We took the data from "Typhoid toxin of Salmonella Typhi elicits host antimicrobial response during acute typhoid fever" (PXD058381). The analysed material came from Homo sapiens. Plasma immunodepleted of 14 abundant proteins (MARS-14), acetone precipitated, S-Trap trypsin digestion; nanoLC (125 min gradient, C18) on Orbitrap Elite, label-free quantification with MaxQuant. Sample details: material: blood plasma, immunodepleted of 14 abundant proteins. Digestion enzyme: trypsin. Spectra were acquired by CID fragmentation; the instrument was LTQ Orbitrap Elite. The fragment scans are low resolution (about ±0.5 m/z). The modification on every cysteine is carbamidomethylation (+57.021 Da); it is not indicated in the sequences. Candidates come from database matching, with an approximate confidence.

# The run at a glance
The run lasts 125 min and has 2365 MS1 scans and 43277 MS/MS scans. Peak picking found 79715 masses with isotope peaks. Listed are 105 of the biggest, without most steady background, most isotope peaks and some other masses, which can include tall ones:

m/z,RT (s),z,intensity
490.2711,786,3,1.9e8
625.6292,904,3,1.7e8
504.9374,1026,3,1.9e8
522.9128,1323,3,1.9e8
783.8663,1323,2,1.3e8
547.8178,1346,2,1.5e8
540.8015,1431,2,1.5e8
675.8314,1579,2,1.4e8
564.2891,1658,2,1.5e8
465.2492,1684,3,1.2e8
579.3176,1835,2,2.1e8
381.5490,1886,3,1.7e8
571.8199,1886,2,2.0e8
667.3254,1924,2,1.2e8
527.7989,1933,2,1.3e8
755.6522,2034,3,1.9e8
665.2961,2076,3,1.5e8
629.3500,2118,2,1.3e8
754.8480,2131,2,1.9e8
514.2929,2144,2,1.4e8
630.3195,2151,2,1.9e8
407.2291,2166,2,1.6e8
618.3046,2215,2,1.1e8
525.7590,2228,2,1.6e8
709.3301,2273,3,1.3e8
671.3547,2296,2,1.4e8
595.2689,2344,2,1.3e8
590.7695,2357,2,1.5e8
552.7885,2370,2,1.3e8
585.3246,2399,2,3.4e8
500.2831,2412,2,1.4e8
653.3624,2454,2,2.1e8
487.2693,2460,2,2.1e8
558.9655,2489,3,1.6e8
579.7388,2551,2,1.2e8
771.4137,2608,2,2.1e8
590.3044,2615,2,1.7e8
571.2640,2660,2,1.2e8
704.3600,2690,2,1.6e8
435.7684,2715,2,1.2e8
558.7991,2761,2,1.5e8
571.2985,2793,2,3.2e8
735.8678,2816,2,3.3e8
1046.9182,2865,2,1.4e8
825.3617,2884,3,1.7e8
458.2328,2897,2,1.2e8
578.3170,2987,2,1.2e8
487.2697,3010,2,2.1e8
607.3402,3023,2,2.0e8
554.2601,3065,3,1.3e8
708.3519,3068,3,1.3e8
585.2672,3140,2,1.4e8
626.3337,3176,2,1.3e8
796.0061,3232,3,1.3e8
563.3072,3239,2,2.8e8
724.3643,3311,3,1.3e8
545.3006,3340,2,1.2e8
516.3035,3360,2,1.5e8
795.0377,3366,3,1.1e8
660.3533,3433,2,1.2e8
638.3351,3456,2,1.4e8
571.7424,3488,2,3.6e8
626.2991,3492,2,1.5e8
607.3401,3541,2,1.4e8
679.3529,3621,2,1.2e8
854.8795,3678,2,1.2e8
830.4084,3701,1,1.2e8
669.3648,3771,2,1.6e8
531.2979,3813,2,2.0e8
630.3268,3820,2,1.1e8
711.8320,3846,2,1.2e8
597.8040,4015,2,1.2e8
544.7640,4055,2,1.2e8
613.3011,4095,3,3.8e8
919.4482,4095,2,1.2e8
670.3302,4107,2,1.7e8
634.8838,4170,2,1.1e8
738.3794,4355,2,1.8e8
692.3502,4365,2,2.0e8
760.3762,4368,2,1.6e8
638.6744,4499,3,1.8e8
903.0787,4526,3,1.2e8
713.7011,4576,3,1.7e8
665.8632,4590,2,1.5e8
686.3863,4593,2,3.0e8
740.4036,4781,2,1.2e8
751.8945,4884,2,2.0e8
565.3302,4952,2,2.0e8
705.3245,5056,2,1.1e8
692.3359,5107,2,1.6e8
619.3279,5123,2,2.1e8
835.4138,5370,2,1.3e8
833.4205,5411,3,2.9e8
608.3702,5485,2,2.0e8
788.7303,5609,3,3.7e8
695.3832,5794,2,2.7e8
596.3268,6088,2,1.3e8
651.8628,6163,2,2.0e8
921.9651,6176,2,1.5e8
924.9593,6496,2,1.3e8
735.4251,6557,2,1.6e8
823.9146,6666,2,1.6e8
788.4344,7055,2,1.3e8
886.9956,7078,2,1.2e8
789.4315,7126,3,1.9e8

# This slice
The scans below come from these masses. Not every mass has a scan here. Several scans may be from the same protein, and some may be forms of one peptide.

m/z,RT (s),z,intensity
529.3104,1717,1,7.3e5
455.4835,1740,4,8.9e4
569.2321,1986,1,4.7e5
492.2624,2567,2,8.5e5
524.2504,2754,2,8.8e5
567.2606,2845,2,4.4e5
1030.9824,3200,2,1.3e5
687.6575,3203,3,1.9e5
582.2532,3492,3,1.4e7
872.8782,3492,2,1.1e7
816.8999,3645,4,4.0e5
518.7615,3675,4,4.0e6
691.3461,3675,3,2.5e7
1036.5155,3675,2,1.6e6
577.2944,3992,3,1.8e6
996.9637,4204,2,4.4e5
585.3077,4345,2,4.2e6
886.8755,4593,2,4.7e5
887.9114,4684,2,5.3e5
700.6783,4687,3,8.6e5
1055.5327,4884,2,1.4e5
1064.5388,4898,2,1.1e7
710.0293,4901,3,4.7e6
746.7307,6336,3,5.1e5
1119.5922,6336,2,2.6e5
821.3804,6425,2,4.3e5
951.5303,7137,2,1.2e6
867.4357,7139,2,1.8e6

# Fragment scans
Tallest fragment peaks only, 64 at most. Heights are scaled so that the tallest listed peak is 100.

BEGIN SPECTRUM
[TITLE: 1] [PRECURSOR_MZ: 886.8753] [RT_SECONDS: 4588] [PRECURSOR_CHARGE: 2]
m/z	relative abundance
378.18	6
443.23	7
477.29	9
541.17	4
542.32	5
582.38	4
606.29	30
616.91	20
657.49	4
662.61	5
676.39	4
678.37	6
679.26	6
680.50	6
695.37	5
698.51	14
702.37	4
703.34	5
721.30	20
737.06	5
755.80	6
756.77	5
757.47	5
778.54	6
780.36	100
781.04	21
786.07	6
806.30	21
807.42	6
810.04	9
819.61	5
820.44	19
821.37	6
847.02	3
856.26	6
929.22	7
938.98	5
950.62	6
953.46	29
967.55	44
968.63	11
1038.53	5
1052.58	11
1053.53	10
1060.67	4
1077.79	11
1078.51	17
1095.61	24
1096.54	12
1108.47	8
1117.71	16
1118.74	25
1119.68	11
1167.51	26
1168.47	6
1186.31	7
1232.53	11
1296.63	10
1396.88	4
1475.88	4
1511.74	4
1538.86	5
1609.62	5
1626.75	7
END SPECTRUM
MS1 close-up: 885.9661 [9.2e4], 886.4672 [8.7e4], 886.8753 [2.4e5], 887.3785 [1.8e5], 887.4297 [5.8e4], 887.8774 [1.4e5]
Best candidate: [Formyl]-SFDYHQFVDETNDK
Estimated confidence: very likely, 85%
Alternatives: S[Formyl]FDYHQFVDETNDK (long shot, 5%)
Localization is not certain.
From: Apolipoprotein B-100 (APOB, P04114)
Annotated peaks under the best match: [(477.29, "y4"), (606.29, "y5"), (721.30, "y6"), (820.44, "y7"), (967.55, "y8"), (1095.61, "y9"), (1232.53, "y10"), (616.91, "y10++"), (698.51, "y11++"), (378.18, "b3"), (541.17, "b4"), (678.37, "b5"), (806.30, "b6"), (953.46, "b7"), (1052.58, "b8"), (1167.51, "b9"), (1296.63, "b10"), (1511.74, "b12"), (1626.75, "b13"), (703.34, "y6-H2O"), (1078.51, "y9-NH3"), (1609.62, "b13-NH3"), (778.54, "a6"), (807.42, "b6 iso1"), (821.37, "y7 iso1"), (968.63, "y8 iso1"), (1096.54, "y9 iso1"), (1168.47, "b9 iso1")]

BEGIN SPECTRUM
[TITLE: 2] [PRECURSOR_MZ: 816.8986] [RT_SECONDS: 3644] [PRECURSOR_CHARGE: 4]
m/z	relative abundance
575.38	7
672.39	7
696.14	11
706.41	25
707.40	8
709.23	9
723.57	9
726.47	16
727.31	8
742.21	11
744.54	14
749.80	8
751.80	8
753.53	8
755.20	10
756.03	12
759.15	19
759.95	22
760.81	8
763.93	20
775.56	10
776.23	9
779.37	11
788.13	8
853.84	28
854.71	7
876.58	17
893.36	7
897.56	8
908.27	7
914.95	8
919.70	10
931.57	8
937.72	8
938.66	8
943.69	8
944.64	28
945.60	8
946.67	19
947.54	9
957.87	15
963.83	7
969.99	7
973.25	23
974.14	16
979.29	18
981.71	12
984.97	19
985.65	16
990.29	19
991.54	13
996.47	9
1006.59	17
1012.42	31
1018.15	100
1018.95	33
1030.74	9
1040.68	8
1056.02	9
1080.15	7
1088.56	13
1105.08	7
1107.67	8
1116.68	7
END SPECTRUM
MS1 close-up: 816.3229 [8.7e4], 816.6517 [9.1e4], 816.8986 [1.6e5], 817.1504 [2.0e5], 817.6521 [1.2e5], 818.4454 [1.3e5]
Best candidate: VLVDHFGYTKDDKHEQDM[Oxidation]VN[Deamidated]GIMLSVEK
Estimated confidence: toss-up, 55%
Alternatives: VLVDHFGYTKDDKHEQDM[Oxidation]VNGIMLSVEK as its M+1 isotope (long shot, 35%); VLVDHFGYTKDDKHEQ[Deamidated]DM[Oxidation]VNGIMLSVEK (long shot, 5%)
From: Apolipoprotein B-100 (APOB, P04114)
Annotated peaks under the best match: [(575.38, "y5"), (706.41, "y6"), (876.58, "y8"), (991.54, "y9"), (1018.15, "y26+++"), (931.57, "b8"), (759.95, "b13++"), (1012.42, "y26-H2O+++"), (707.40, "y6 iso1")]

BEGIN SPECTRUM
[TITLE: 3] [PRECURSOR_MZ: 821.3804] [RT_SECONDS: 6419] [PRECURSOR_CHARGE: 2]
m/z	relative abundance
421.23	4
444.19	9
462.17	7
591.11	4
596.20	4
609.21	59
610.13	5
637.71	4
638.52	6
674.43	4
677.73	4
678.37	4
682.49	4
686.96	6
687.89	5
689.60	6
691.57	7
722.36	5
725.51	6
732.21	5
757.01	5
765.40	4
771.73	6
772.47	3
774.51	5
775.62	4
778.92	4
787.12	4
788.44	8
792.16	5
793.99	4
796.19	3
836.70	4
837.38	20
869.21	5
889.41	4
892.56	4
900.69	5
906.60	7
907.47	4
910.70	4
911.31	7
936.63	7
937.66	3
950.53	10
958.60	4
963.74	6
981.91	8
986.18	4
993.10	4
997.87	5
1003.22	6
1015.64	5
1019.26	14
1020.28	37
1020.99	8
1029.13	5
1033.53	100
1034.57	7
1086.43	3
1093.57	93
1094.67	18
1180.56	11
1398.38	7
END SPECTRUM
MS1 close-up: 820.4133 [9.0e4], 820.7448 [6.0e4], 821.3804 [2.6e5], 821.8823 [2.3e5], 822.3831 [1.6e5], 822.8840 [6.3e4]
Best candidate: [Formyl]-MTSNFPVDLSDYPK
Estimated confidence: very likely, 85%
From: Apolipoprotein B-100 (APOB, P04114)
Annotated peaks: [(722.36, "y6"), (837.38, "y7"), (1033.53, "y9"), (1180.56, "y10"), (462.17, "b4"), (444.19, "b4-H2O"), (678.37, "a6"), (609.21, "b5 or y5"), (1034.57, "y9 iso1")]

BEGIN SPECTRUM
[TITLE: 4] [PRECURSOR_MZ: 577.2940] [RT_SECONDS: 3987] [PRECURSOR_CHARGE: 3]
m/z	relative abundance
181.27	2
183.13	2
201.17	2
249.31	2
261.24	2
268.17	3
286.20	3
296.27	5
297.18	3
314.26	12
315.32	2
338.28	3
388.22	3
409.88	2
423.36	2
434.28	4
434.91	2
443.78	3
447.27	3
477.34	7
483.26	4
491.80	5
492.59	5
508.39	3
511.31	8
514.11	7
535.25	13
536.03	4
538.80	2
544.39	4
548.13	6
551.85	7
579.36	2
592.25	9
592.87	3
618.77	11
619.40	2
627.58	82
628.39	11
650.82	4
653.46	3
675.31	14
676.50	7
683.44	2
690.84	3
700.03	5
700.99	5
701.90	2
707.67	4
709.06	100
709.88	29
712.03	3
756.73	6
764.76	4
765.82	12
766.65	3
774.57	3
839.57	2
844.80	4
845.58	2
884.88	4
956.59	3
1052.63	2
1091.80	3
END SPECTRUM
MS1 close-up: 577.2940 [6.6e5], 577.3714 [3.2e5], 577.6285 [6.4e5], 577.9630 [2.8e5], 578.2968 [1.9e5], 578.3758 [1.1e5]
Best candidate: [Formyl]-ATLYALSHAVNNYHK
Estimated confidence: very likely, 85%
From: Apolipoprotein B-100 (APOB, P04114)
Annotated peaks: [(447.27, "y3"), (675.31, "y5"), (774.57, "y6"), (491.80, "y8++"), (535.25, "y9++"), (592.25, "y10++"), (627.58, "y11++"), (709.06, "y12++"), (765.82, "y13++"), (201.17, "b2"), (314.26, "b3"), (477.34, "b4"), (956.59, "b9"), (183.13, "b2-H2O"), (296.27, "b3-H2O"), (286.20, "a3"), (618.77, "y11-H2O++ or y11-NH3++"), (676.50, "y5 iso1")]

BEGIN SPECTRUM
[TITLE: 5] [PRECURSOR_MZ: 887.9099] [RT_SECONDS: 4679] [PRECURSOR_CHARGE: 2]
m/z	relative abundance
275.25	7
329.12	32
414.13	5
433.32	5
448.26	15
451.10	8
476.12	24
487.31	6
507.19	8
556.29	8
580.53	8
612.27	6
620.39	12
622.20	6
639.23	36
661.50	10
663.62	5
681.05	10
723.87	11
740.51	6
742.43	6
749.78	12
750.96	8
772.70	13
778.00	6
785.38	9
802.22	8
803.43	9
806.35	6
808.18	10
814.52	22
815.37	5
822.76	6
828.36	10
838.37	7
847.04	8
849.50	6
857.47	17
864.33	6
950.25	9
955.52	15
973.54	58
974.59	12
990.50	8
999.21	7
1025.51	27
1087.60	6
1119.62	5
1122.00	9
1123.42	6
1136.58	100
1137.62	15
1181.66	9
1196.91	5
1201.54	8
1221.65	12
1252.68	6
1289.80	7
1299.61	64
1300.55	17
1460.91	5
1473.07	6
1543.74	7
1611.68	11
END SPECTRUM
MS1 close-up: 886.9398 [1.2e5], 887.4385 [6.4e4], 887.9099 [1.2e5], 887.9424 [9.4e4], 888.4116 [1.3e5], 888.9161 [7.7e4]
Best candidate: [Formyl]-WNFYYSPQSSPDKK
Estimated confidence: very likely, 85%
From: Apolipoprotein B-100 (APOB, P04114)
Annotated peaks: [(275.25, "y2"), (487.31, "y4"), (661.50, "y6"), (973.54, "y9"), (1136.58, "y10"), (1299.61, "y11"), (723.87, "y12++"), (329.12, "b2"), (476.12, "b3"), (639.23, "b4"), (802.22, "b5"), (1201.54, "b9"), (556.29, "y5-H2O"), (955.52, "y9-H2O"), (1119.62, "y10-NH3"), (1543.74, "y13-NH3"), (622.20, "b4-NH3"), (785.38, "b5-NH3"), (1611.68, "b13-NH3"), (448.26, "a3"), (974.59, "y9 iso1"), (1137.62, "y10 iso1"), (1300.55, "y11 iso1")]

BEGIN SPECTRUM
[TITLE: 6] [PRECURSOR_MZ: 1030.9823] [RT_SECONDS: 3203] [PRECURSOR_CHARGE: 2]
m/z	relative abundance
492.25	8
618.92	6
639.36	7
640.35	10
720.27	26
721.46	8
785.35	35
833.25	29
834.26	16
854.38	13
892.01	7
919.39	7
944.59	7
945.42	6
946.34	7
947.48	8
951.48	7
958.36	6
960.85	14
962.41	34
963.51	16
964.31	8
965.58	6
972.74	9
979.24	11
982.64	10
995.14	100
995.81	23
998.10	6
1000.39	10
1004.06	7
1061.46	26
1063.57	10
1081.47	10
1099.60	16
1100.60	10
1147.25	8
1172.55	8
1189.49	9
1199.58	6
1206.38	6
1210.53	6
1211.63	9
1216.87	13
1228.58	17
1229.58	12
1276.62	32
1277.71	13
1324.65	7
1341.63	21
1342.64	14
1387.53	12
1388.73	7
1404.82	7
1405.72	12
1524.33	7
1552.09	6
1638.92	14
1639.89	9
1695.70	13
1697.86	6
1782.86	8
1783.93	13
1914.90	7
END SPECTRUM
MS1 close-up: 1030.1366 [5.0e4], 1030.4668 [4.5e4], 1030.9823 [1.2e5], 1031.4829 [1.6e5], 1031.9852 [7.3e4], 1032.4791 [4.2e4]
Best candidate: [Formyl]-IHSGSFQSQVELSNDQEK
Estimated confidence: very likely, 85%
From: Apolipoprotein B-100 (APOB, P04114)
Annotated peaks: [(720.27, "y6"), (833.25, "y7"), (962.41, "y8"), (1061.46, "y9"), (1189.49, "y10"), (1276.62, "y11"), (1404.82, "y12"), (1638.92, "y14"), (1695.70, "y15"), (1782.86, "y16"), (892.01, "y16++"), (785.35, "b7"), (1000.39, "b9"), (1099.60, "b10"), (1228.58, "b11"), (1341.63, "b12"), (1914.90, "b17"), (1172.55, "y10-NH3"), (1387.53, "y12-NH3"), (951.48, "y17-H2O++"), (492.25, "b5-H2O"), (639.36, "b6-H2O"), (854.38, "b8-H2O"), (1081.47, "b10-H2O"), (1210.53, "b11-H2O"), (1324.65, "b12-NH3"), (721.46, "y6 iso1"), (834.26, "y7 iso1"), (963.51, "y8 iso1"), (1100.60, "b10 iso1"), (1229.58, "b11 iso1"), (1277.71, "y11 iso1"), (1342.64, "b12 iso1"), (1388.73, "y12-NH3 iso1"), (1639.89, "y14 iso1")]

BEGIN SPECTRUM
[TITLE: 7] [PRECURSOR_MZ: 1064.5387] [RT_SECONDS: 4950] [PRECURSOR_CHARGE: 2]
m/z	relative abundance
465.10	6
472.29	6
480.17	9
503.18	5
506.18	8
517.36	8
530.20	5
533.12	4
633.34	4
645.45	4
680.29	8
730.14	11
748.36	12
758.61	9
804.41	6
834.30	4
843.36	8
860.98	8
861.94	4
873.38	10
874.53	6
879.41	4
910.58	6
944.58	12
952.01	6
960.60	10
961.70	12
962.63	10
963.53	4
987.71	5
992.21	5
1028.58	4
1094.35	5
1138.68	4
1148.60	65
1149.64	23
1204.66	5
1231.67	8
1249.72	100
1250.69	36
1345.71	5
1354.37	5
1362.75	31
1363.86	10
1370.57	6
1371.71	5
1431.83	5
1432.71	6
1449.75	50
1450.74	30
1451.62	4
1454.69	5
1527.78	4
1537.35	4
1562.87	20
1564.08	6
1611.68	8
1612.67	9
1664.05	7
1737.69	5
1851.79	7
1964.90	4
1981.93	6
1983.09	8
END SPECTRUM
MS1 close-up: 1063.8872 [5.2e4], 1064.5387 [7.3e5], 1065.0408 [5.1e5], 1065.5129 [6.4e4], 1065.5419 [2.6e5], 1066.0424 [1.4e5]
Best candidate: YEDGTLSLTSTSDLQSGIIK
Estimated confidence: near certain, 99%
From: Apolipoprotein B-100 (APOB, P04114)
Annotated peaks: [(517.36, "y5"), (645.45, "y6"), (758.61, "y7"), (873.38, "y8"), (960.60, "y9"), (1148.60, "y11"), (1249.72, "y12"), (1362.75, "y13"), (1449.75, "y14"), (1562.87, "y15"), (1664.05, "y16"), (860.98, "y17++"), (465.10, "b4"), (879.41, "b8"), (1370.57, "b13"), (1611.68, "b15"), (1981.93, "b19"), (1231.67, "y12-H2O"), (1345.71, "y13-NH3"), (1431.83, "y14-H2O"), (1432.71, "y14-NH3"), (748.36, "b7-H2O"), (1737.69, "b17-H2O"), (1851.79, "b18-NH3"), (1964.90, "b19-NH3"), (874.53, "y8 iso1"), (1149.64, "y11 iso1"), (1250.69, "y12 iso1"), (1363.86, "y13 iso1"), (1371.71, "b13 iso1"), (1450.74, "y14 iso1"), (1612.67, "b15 iso1"), (1983.09, "b19 iso1")]

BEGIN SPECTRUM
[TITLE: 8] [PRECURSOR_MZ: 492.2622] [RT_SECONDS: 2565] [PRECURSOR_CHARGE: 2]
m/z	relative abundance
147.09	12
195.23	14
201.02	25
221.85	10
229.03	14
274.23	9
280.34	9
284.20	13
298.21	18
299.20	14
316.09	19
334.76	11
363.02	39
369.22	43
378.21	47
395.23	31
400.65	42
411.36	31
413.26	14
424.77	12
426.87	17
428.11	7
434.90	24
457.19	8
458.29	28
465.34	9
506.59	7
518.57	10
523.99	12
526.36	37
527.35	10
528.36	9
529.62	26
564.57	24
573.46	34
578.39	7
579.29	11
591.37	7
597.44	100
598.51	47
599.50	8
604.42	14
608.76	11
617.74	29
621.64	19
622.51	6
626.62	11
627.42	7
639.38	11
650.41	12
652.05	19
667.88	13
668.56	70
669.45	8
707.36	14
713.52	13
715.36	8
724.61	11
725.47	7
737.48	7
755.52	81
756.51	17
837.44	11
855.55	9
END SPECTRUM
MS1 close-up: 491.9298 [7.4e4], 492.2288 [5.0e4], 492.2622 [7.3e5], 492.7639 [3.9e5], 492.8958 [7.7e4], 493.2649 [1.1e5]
Best candidate: [Formyl]-SISAALEHK
Estimated confidence: very likely, 85%
Alternatives: S[Formyl]ISAALEHK (long shot, 5%)
Localization is not certain.
From: Apolipoprotein B-100 (APOB, P04114)
Annotated peaks under the best match: [(147.09, "y1"), (284.20, "y2"), (413.26, "y3"), (526.36, "y4"), (597.44, "y5"), (668.56, "y6"), (334.76, "y6++"), (755.52, "y7"), (378.21, "y7++"), (434.90, "y8++"), (316.09, "b3"), (458.29, "b5"), (837.44, "b8"), (650.41, "y6-H2O"), (737.48, "y7-H2O"), (298.21, "b3-H2O"), (369.22, "b4-H2O"), (527.35, "y4 iso1"), (598.51, "y5 iso1"), (669.45, "y6 iso1"), (756.51, "y7 iso1")]

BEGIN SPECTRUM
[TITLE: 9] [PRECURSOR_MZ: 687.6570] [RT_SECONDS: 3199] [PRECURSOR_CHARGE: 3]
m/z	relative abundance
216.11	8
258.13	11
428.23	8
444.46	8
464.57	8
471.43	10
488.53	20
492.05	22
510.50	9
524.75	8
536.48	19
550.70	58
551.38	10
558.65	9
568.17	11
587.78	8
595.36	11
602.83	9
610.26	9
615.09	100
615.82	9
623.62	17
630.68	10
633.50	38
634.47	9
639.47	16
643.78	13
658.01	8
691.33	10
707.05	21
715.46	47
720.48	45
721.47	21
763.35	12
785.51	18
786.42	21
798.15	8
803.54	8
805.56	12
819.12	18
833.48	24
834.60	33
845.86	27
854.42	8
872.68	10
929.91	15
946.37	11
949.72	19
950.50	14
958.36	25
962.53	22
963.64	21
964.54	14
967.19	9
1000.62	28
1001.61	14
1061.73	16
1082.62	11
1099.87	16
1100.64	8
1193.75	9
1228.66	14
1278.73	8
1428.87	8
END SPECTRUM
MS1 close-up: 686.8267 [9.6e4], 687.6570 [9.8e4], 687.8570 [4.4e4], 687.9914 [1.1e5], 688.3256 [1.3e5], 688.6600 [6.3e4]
The same neutral mass as scan 6, at another charge and at about the same time. The peaks in common include scan 6's b7, b9, b11, y6, y7, y8 and y9.
Best candidate: [Formyl]-IHSGSFQSQVELSNDQEK
Estimated confidence: very likely, 85%
From: Apolipoprotein B-100 (APOB, P04114)
Annotated peaks: [(633.50, "y5"), (720.48, "y6"), (833.48, "y7"), (962.53, "y8"), (1061.73, "y9"), (595.36, "y10++"), (510.50, "b5"), (785.51, "b7"), (872.68, "b8"), (1000.62, "b9"), (550.70, "b10++"), (1228.66, "b11"), (615.09, "b11++"), (1428.87, "b13"), (958.36, "b17++"), (854.42, "b8-H2O"), (492.05, "b9-H2O++"), (634.47, "y5 iso1"), (721.47, "y6 iso1"), (1001.61, "b9 iso1")]

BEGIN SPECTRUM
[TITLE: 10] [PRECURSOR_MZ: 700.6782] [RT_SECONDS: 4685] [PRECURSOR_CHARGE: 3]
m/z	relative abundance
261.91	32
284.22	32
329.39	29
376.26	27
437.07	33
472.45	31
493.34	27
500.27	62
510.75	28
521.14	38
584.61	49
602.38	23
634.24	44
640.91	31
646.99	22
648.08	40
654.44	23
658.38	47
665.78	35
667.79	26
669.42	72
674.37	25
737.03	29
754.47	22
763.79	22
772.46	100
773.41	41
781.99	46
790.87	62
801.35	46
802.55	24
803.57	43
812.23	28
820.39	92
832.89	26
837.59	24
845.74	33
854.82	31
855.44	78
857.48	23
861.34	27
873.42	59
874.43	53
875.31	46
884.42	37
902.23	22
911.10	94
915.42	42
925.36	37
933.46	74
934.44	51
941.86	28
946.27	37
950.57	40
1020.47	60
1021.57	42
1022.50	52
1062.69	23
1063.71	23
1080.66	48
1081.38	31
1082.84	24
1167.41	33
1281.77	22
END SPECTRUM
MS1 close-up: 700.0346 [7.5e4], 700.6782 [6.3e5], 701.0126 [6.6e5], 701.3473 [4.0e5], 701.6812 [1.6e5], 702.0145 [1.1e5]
Best candidate: [Formyl]-NHLQLEGLFFTNGEHTSK
Estimated confidence: very likely, 85%
From: Apolipoprotein B-100 (APOB, P04114)
Annotated peaks: [(658.38, "y6"), (772.46, "y7"), (873.42, "y8"), (1020.47, "y9"), (510.75, "y9++"), (1167.41, "y10"), (584.61, "y10++"), (640.91, "y11++"), (669.42, "y12++"), (790.87, "y14++"), (854.82, "y15++"), (911.10, "y16++"), (634.24, "b5"), (820.39, "b7"), (933.46, "b8"), (376.26, "b3-NH3"), (493.34, "a4"), (773.41, "y7 iso1"), (934.44, "b8 iso1"), (1021.57, "y9 iso1")]

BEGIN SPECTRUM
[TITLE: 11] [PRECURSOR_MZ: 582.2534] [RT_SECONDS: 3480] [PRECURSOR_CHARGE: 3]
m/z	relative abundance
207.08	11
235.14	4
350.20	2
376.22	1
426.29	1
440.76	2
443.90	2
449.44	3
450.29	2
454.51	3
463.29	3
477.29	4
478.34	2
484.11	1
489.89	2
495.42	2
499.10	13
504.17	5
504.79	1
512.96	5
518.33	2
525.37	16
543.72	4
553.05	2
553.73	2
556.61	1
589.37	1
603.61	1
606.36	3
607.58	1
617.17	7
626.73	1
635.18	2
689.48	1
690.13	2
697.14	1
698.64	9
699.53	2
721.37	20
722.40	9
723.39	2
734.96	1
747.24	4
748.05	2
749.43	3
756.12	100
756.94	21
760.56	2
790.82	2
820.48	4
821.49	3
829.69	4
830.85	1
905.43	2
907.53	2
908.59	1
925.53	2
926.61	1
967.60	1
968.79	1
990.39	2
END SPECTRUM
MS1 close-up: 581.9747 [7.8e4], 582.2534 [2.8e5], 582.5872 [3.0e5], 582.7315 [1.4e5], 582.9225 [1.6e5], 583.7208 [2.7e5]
Compared with scan 1, the neutral mass is about 28.00 Da lighter. The peaks in common include scan 1's y4, y5, y6 and y11++. Shifted by that mass: that scan's b3 to 350.20.
Best candidate: SFDYHQFVDETNDK
Estimated confidence: near certain, 99%
From: Apolipoprotein B-100 (APOB, P04114)
Annotated peaks: [(477.29, "y4"), (606.36, "y5"), (721.37, "y6"), (698.64, "y11++"), (756.12, "y12++"), (829.69, "y13++"), (235.14, "b2"), (350.20, "b3"), (463.29, "b7++"), (512.96, "b8++"), (207.08, "a2"), (722.40, "y6 iso1")]

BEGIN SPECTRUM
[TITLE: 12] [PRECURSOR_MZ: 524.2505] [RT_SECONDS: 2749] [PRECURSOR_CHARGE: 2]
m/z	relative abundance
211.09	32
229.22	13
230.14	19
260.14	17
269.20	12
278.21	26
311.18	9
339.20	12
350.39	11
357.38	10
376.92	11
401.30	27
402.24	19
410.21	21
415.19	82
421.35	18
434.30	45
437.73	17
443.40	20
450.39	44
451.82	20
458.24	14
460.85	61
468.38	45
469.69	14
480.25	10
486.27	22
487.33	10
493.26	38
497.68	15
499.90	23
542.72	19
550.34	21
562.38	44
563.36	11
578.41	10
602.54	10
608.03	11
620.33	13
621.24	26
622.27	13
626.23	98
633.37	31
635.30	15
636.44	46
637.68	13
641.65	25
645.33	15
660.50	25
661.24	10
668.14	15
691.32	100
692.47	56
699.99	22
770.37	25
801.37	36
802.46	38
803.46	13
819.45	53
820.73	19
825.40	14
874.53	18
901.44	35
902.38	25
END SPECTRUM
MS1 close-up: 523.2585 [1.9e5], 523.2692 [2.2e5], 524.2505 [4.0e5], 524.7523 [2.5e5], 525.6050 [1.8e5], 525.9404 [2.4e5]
Best candidate: [Formyl]-VTQEFHMK
Estimated confidence: very likely, 90%
From: Apolipoprotein B-100 (APOB, P04114)
Annotated peaks: [(278.21, "y2"), (415.19, "y3"), (562.38, "y4"), (691.32, "y5"), (819.45, "y6"), (410.21, "y6++"), (460.85, "y7++"), (229.22, "b2"), (486.27, "b4"), (633.37, "b5"), (770.37, "b6"), (901.44, "b7"), (211.09, "b2-H2O"), (339.20, "b3-H2O"), (487.33, "b4 iso1"), (563.36, "y4 iso1"), (692.47, "y5 iso1"), (902.38, "b7 iso1")]

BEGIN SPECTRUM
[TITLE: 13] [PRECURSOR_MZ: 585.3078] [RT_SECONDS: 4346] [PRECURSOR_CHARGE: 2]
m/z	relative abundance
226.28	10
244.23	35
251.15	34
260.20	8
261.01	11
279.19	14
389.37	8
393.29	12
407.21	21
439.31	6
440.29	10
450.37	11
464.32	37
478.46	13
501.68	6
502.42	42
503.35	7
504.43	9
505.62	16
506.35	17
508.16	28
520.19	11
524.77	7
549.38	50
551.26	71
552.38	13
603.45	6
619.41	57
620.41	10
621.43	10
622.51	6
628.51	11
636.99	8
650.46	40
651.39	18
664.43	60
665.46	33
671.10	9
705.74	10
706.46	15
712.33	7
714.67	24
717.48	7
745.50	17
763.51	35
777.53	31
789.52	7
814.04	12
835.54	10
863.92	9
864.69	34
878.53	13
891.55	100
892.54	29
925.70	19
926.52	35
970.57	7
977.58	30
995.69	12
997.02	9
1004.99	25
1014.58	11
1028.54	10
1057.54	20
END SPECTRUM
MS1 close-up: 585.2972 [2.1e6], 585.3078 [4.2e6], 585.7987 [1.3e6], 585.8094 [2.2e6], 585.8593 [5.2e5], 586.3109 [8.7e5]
Best candidate: [Formyl]-HINIDQFVR
Estimated confidence: likely, 80%
From: Apolipoprotein B-100 (APOB, P04114), if the peptide is right
Annotated peaks: [(549.38, "y4"), (664.43, "y5"), (777.53, "y6"), (389.37, "y6++"), (891.55, "y7"), (279.19, "b2"), (393.29, "b3"), (506.35, "b4"), (621.43, "b5"), (995.69, "b8"), (603.45, "b5-H2O"), (878.53, "b7-H2O"), (977.58, "b8-H2O"), (251.15, "a2"), (665.46, "y5 iso1"), (892.54, "y7 iso1")]

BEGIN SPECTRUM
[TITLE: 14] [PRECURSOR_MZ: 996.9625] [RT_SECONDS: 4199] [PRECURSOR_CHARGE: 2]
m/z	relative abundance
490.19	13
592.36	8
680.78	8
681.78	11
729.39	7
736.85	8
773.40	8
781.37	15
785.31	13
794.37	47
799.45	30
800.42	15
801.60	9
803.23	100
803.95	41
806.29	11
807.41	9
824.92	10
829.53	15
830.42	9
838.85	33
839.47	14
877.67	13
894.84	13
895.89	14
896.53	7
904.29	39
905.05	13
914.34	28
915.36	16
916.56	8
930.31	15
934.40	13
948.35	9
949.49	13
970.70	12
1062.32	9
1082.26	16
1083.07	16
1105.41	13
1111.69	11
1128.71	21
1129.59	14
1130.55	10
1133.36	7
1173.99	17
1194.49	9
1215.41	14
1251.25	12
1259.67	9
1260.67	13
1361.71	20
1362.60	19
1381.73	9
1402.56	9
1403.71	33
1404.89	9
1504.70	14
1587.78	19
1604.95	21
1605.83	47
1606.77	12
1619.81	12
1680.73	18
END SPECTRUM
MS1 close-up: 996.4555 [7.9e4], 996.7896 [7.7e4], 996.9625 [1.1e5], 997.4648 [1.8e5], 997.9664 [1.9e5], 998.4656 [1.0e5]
Best candidate: SVMAPFTMTIDAHTNGN[Deamidated]GK
Estimated confidence: toss-up, 55%
Alternatives: SVMAPFTMTIDAHTN[Deamidated]GNGK (long shot, 35%)
Localization is not certain.
From: Apolipoprotein B-100 (APOB, P04114)
Annotated peaks under the best match: [(490.19, "y5"), (799.45, "y8"), (914.34, "y9"), (1128.71, "y11"), (1259.67, "y12"), (1604.95, "y15"), (803.23, "y15++"), (838.85, "y16++"), (904.29, "y17++"), (1194.49, "b11"), (1402.56, "b13"), (781.37, "y8-H2O"), (896.53, "y9-H2O"), (1111.69, "y11-NH3"), (1587.78, "y15-NH3"), (800.42, "y8 iso1"), (915.36, "y9 iso1"), (1129.59, "y11 iso1")]

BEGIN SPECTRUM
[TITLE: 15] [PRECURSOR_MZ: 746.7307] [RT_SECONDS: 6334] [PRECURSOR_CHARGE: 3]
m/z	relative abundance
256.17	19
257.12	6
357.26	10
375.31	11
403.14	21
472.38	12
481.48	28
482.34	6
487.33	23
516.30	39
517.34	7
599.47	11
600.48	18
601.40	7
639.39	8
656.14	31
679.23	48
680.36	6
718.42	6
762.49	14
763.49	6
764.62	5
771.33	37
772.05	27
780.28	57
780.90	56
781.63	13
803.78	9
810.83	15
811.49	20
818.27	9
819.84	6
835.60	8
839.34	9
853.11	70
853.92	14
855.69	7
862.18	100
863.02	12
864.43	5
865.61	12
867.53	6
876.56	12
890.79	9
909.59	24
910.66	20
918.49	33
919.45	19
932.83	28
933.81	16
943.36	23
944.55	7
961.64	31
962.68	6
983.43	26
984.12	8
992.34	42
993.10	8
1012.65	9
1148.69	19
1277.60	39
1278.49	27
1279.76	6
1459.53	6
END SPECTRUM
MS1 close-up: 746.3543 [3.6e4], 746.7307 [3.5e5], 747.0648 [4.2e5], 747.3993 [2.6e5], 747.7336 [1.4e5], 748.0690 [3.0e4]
Best candidate: [Formyl]-QVFLYPEKDEPTYILNIK
Estimated confidence: very likely, 90%
From: Apolipoprotein B-100 (APOB, P04114)
Annotated peaks: [(487.33, "y4"), (600.48, "y5"), (864.43, "y7"), (961.64, "y8"), (481.48, "y8++"), (780.28, "y13++"), (862.18, "y14++"), (918.49, "y15++"), (992.34, "y16++"), (256.17, "b2"), (403.14, "b3"), (516.30, "b4"), (679.23, "b5"), (1148.69, "b9"), (1277.60, "b10"), (639.39, "b10++"), (819.84, "b13++"), (876.56, "b14++"), (932.83, "b15++"), (357.26, "y3-NH3"), (853.11, "y14-H2O++"), (909.59, "y15-H2O++"), (810.83, "b13-H2O++"), (867.53, "b14-H2O++"), (375.31, "a3"), (601.40, "y5 iso1"), (680.36, "b5 iso1"), (962.68, "y8 iso1"), (1278.49, "b10 iso1")]

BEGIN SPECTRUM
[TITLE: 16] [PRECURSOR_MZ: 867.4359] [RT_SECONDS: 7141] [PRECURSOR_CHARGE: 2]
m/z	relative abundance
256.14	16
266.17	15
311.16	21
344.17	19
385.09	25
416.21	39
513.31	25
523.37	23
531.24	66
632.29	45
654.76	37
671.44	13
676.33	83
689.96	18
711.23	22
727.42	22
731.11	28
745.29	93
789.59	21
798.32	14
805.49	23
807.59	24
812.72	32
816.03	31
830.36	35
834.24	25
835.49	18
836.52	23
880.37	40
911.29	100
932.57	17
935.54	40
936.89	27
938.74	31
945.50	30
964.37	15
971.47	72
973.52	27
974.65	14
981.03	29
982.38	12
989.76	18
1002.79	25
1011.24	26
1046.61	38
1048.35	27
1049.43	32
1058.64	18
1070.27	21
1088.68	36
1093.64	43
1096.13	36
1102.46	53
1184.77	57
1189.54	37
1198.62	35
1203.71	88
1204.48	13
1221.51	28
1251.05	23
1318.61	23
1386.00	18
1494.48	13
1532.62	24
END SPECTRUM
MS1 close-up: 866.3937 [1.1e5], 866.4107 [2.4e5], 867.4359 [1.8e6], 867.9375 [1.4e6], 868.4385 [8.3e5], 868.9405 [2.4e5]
Best candidate: [Formyl]-NIQEYLSILTDPDGK
Estimated confidence: very likely, 90%
From: Apolipoprotein B-100 (APOB, P04114)
Annotated peaks: [(416.21, "y4"), (531.24, "y5"), (632.29, "y6"), (745.29, "y7"), (945.50, "y9"), (1058.64, "y10"), (1221.51, "y11"), (256.14, "b2"), (513.31, "b4"), (676.33, "b5"), (1102.46, "b9"), (1203.71, "b10"), (1318.61, "b11"), (727.42, "y7-H2O"), (971.47, "b8-H2O")]

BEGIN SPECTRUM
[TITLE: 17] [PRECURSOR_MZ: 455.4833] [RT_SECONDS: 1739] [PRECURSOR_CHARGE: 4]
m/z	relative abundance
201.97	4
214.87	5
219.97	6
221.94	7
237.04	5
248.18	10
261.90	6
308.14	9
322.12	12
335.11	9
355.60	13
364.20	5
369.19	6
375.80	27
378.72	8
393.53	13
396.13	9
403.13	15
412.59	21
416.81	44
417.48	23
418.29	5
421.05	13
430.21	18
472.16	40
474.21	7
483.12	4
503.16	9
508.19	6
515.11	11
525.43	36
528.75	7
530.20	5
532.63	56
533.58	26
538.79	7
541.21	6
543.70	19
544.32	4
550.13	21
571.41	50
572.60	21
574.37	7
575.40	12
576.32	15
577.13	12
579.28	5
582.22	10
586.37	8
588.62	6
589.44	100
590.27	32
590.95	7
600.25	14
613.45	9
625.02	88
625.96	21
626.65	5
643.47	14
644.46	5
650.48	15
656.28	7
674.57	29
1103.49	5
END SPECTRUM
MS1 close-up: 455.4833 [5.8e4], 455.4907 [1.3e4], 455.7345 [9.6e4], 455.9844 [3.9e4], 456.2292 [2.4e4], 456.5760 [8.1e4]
Best candidate: KITEVALM[Oxidation]GHLSCDTK
Estimated confidence: very likely, 90%
From: Apolipoprotein B-100 (APOB, P04114)
Annotated peaks: [(248.18, "y2"), (532.63, "y9++"), (355.60, "y9+++"), (589.44, "y10++"), (393.53, "y10+++"), (625.02, "y11++"), (416.81, "y11+++"), (674.57, "y12++"), (472.16, "b4"), (571.41, "b5"), (378.72, "b7++"), (572.60, "b5 iso1")]

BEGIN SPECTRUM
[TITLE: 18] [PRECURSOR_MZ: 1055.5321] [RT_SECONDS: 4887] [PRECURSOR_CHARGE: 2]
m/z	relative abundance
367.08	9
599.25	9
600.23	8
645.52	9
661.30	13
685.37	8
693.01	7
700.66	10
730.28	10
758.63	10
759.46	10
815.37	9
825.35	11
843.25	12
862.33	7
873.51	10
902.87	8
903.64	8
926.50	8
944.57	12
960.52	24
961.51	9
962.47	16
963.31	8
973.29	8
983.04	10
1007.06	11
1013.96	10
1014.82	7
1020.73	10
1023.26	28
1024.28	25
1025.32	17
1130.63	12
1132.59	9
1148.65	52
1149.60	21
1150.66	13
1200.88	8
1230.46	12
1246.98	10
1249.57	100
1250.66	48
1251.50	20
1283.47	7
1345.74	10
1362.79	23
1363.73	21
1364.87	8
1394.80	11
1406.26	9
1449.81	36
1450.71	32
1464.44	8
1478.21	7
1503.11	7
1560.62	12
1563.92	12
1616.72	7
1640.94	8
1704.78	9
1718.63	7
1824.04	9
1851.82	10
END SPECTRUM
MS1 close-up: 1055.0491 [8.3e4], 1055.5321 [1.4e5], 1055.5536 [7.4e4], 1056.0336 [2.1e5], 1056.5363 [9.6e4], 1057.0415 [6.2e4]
Best candidate: YED[Dehydrated]GTLSLTSTSDLQSGIIK
Estimated confidence: long shot, 20%
Alternatives: YEDGT[Dehydrated]LSLTSTSDLQSGIIK (long shot, 10%); YE[Dehydrated]DGTLSLTSTSDLQSGIIK (long shot, 5%)
Localization is not certain.
From: Apolipoprotein B-100 (APOB, P04114), if the peptide is right
Annotated peaks under the best match: [(645.52, "y6"), (758.63, "y7"), (873.51, "y8"), (960.52, "y9"), (1148.65, "y11"), (1249.57, "y12"), (1362.79, "y13"), (1449.81, "y14"), (661.30, "b6"), (962.47, "b9"), (1130.63, "y11-H2O"), (1345.74, "y13-NH3"), (730.28, "b7-H2O"), (944.57, "b9-H2O"), (1132.59, "b11-H2O"), (961.51, "y9 iso1"), (963.31, "b9 iso1"), (1149.60, "y11 iso1"), (1250.66, "y12 iso1"), (1363.73, "y13 iso1"), (1450.71, "y14 iso1")]

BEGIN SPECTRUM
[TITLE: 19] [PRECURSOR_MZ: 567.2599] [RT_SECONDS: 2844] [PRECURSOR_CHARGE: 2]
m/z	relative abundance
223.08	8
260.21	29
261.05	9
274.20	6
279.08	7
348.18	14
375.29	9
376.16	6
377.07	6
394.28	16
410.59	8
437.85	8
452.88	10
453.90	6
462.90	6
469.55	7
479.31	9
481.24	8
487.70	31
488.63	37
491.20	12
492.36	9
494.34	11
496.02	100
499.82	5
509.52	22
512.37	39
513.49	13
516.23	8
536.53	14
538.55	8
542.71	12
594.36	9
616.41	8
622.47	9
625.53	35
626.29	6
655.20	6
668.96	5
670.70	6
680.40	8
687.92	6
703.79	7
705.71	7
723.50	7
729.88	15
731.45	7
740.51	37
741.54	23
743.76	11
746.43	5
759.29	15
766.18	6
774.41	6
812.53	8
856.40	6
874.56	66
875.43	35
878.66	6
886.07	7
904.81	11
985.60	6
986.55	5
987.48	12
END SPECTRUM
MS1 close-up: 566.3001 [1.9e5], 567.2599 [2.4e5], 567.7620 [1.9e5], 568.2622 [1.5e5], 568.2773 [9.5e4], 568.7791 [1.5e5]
Best candidate: [Formyl]-DSYDLHDLK
Estimated confidence: likely, 80%
From: Apolipoprotein B-100 (APOB, P04114), if the peptide is right
Annotated peaks: [(260.21, "y2"), (375.29, "y3"), (512.37, "y4"), (625.53, "y5"), (740.51, "y6"), (496.02, "y8++"), (394.28, "b3"), (622.47, "b5"), (759.29, "b6"), (874.56, "b7"), (437.85, "b7++"), (987.48, "b8"), (723.50, "y6-NH3"), (491.20, "b4-H2O"), (856.40, "b7-H2O"), (594.36, "a5"), (731.45, "a6"), (494.34, "y4-H2O or b8++"), (513.49, "y4 iso1"), (741.54, "y6 iso1"), (875.43, "b7 iso1")]

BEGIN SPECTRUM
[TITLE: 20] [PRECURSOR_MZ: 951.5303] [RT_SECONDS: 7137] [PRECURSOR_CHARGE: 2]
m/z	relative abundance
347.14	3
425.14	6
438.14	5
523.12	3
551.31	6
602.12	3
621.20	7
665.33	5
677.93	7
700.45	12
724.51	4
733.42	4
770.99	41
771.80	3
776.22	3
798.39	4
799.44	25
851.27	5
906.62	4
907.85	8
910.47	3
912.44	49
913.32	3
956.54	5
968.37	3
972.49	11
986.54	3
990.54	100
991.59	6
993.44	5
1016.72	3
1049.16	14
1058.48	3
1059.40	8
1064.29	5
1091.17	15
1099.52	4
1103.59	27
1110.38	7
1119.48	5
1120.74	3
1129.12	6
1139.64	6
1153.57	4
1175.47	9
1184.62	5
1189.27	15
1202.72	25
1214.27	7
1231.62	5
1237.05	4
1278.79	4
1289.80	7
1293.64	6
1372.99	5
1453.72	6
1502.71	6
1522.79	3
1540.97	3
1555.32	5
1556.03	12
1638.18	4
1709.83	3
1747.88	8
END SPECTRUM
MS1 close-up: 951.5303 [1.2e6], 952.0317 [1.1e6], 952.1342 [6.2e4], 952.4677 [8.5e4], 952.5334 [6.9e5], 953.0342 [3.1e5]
Best candidate: [Formyl]-FSVPAGIVIPSFQALTAR
Estimated confidence: toss-up, 40%
From: Apolipoprotein B-100 (APOB, P04114), if the peptide is right
Annotated peaks: [(347.14, "y3"), (990.54, "y9"), (1103.59, "y10"), (1202.72, "y11"), (1540.97, "y15"), (770.99, "y15++"), (700.45, "b7"), (799.44, "b8"), (912.44, "b9"), (1556.03, "b15"), (972.49, "y9-H2O"), (1184.62, "y11-H2O"), (1522.79, "y15-H2O"), (913.32, "b9 iso1")]

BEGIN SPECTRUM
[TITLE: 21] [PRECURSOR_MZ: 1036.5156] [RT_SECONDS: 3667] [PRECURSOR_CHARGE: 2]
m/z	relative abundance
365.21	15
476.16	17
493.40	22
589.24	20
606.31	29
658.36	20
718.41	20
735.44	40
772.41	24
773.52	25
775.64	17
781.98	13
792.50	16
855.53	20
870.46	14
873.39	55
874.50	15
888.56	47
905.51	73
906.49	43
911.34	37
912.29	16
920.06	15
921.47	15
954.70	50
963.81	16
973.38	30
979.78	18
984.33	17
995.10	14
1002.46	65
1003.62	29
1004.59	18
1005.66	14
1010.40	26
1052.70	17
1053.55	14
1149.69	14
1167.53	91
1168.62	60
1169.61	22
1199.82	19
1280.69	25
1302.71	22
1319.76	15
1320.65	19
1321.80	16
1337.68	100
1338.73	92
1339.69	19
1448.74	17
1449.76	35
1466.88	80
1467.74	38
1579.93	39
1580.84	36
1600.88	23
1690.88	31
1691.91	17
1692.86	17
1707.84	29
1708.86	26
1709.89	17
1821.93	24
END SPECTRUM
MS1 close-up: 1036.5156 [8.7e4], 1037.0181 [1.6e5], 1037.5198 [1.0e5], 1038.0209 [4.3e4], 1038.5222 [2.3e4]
Compared with scan 10, this peptide measures about 28.00 Da lighter. Shared peaks include scan 10's y6, y7, y8 and y10. Shifted by that mass: scan 10's b5 to 606.31, b7 to 792.50, b8 to 905.51.
Best candidate: NHLQLEGLFFTNGEHTSK
Estimated confidence: near certain, 99%
From: Apolipoprotein B-100 (APOB, P04114)
Annotated peaks: [(658.36, "y6"), (772.41, "y7"), (873.39, "y8"), (1167.53, "y10"), (1280.69, "y11"), (1337.68, "y12"), (1466.88, "y13"), (1579.93, "y14"), (1707.84, "y15"), (979.78, "y17++"), (365.21, "b3"), (493.40, "b4"), (606.31, "b5"), (735.44, "b6"), (792.50, "b7"), (905.51, "b8"), (1052.70, "b9"), (1600.88, "b14"), (920.06, "b16++"), (1319.76, "y12-H2O"), (1320.65, "y12-NH3"), (1448.74, "y13-H2O"), (1690.88, "y15-NH3"), (476.16, "b4-NH3"), (589.24, "b5-NH3"), (718.41, "b6-NH3"), (888.56, "b8-NH3"), (1821.93, "b16-NH3"), (874.50, "y8 iso1"), (906.49, "b8 iso1"), (1053.55, "b9 iso1"), (1168.62, "y10 iso1"), (1321.80, "y12-NH3 iso1"), (1338.73, "y12 iso1"), (1467.74, "y13 iso1"), (1580.84, "y14 iso1"), (1691.91, "y15-NH3 iso1"), (1708.86, "y15 iso1")]

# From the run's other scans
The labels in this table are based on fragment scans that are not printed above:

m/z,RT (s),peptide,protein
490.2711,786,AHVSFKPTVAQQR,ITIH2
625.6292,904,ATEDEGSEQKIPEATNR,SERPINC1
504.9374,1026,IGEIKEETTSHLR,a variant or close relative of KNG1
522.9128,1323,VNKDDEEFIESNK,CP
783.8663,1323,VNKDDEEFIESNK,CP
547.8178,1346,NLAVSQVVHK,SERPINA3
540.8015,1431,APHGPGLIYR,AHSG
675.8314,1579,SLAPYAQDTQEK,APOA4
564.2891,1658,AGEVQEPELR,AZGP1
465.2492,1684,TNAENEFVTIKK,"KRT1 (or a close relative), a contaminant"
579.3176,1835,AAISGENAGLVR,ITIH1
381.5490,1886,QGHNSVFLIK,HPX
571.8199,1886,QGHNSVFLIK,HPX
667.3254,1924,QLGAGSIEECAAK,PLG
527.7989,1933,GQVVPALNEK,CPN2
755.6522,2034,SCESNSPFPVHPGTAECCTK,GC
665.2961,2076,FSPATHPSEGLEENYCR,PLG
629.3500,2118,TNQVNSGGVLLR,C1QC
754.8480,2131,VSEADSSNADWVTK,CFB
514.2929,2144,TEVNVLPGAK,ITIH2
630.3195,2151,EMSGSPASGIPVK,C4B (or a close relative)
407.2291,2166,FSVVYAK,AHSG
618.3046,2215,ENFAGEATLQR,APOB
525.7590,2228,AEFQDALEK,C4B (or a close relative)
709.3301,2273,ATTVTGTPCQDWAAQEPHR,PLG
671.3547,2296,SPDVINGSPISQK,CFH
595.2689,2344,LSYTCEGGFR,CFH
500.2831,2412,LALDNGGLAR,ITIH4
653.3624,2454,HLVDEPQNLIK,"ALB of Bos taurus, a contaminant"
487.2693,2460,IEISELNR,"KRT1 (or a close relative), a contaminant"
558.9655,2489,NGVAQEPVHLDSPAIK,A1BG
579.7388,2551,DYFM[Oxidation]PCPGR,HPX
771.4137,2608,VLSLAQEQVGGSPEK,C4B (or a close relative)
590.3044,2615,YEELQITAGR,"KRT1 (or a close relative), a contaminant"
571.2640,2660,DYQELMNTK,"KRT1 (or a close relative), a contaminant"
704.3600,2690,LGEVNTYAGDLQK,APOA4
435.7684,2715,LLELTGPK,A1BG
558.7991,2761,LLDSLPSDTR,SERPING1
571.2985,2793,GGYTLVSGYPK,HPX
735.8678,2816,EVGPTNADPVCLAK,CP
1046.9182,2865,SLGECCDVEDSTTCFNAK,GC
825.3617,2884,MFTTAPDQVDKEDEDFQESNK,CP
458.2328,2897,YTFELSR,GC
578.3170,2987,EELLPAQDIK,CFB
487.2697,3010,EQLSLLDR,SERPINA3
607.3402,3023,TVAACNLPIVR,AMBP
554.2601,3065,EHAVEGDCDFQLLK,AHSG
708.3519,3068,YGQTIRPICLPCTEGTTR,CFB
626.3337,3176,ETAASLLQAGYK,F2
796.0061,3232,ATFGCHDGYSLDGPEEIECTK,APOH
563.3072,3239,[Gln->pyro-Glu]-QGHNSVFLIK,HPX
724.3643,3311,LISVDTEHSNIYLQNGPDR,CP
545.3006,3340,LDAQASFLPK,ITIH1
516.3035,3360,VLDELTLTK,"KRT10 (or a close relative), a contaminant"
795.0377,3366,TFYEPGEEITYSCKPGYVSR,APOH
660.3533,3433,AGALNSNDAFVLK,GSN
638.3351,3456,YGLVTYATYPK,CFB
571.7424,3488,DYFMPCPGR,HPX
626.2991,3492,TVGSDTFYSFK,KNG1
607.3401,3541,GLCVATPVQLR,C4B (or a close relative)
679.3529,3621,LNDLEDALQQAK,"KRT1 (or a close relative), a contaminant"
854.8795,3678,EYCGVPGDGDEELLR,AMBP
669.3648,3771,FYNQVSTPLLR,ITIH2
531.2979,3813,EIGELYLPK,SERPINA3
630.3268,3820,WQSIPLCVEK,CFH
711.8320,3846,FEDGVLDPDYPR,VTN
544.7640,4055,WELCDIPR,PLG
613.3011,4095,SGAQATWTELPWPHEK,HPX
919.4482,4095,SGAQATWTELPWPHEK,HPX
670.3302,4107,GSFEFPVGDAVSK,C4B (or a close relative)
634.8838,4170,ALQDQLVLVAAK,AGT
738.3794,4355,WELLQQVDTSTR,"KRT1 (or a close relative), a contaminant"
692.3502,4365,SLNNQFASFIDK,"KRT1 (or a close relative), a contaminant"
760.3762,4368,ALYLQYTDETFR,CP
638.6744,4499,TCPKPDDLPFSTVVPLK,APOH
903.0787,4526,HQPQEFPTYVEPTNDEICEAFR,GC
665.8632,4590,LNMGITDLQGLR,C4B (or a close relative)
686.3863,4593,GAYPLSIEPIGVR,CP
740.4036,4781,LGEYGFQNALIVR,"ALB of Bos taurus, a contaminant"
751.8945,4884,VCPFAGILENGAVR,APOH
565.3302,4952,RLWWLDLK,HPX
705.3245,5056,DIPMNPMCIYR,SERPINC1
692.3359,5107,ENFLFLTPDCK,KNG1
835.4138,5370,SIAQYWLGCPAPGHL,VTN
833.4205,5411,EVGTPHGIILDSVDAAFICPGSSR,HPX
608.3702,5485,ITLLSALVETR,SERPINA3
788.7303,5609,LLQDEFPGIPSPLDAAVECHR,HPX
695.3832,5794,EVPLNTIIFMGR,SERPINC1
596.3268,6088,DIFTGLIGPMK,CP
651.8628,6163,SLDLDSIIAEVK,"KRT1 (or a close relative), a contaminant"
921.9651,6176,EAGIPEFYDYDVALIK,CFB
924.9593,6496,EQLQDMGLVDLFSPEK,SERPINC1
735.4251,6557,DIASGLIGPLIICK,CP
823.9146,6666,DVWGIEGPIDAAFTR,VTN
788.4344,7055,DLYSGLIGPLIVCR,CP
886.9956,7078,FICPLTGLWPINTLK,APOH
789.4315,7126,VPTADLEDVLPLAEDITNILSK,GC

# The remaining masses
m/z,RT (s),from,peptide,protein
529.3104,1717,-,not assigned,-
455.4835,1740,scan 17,KITEVALM[Oxidation]GHLSCDTK,APOB
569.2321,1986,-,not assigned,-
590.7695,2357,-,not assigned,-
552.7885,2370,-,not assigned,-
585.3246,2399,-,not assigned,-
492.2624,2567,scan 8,[Formyl]-SISAALEHK (site uncertain),APOB
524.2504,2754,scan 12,[Formyl]-VTQEFHMK,APOB
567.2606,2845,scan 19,[Formyl]-DSYDLHDLK (uncertain),"APOB, if the peptide is right"
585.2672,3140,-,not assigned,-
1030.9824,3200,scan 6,[Formyl]-IHSGSFQSQVELSNDQEK,APOB
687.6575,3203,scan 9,[Formyl]-IHSGSFQSQVELSNDQEK,APOB
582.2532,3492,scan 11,SFDYHQFVDETNDK,APOB
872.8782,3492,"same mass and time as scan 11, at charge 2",SFDYHQFVDETNDK,APOB
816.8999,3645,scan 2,VLVDHFGYTKDDKHEQDM[Oxidation]VN[Deamidated]GIMLSVEK (modification uncertain),APOB
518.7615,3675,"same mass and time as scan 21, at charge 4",NHLQLEGLFFTNGEHTSK,APOB
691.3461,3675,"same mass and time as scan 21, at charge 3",NHLQLEGLFFTNGEHTSK,APOB
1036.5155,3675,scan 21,NHLQLEGLFFTNGEHTSK,APOB
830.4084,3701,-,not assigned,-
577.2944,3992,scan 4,[Formyl]-ATLYALSHAVNNYHK,APOB
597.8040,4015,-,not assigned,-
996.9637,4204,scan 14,SVMAPFTMTIDAHTNGN[Deamidated]GK (site uncertain),APOB
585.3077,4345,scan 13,[Formyl]-HINIDQFVR (uncertain),"APOB, if the peptide is right"
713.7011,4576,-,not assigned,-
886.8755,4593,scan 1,[Formyl]-SFDYHQFVDETNDK (site uncertain),APOB
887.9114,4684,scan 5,[Formyl]-WNFYYSPQSSPDKK,APOB
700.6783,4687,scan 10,[Formyl]-NHLQLEGLFFTNGEHTSK,APOB
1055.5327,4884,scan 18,YED[Dehydrated]GTLSLTSTSDLQSGIIK (only a guess),"APOB, if the peptide is right"
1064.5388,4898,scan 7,YEDGTLSLTSTSDLQSGIIK,APOB
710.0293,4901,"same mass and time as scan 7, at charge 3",YEDGTLSLTSTSDLQSGIIK,APOB
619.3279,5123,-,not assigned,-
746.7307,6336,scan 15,[Formyl]-QVFLYPEKDEPTYILNIK,APOB
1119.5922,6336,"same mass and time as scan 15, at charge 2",[Formyl]-QVFLYPEKDEPTYILNIK,APOB
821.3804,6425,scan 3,[Formyl]-MTSNFPVDLSDYPK,APOB
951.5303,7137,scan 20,[Formyl]-FSVPAGIVIPSFQALTAR (only a guess),"APOB, if the peptide is right"
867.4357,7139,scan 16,[Formyl]-NIQEYLSILTDPDGK,APOB

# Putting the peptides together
- Scans 1, 2, 3, 4, 5, 6, 7, 8, 9, 10, 11, 12, 14, 15, 16, 17 and 21: 14 peptides of Apolipoprotein B-100 (APOB, P04114). These scans cover residues 140-157, 440-454, 733-760, 1100-1115, 1189-1202, 1537-1556, 1898-1916, 1959-1967, 2429-2442, 3569-3586, 3639-3656, 4022-4035, 4178-4185 and 4447-4461 of its 4563 residues. Scans 13, 18, 19 and 20 may belong here too.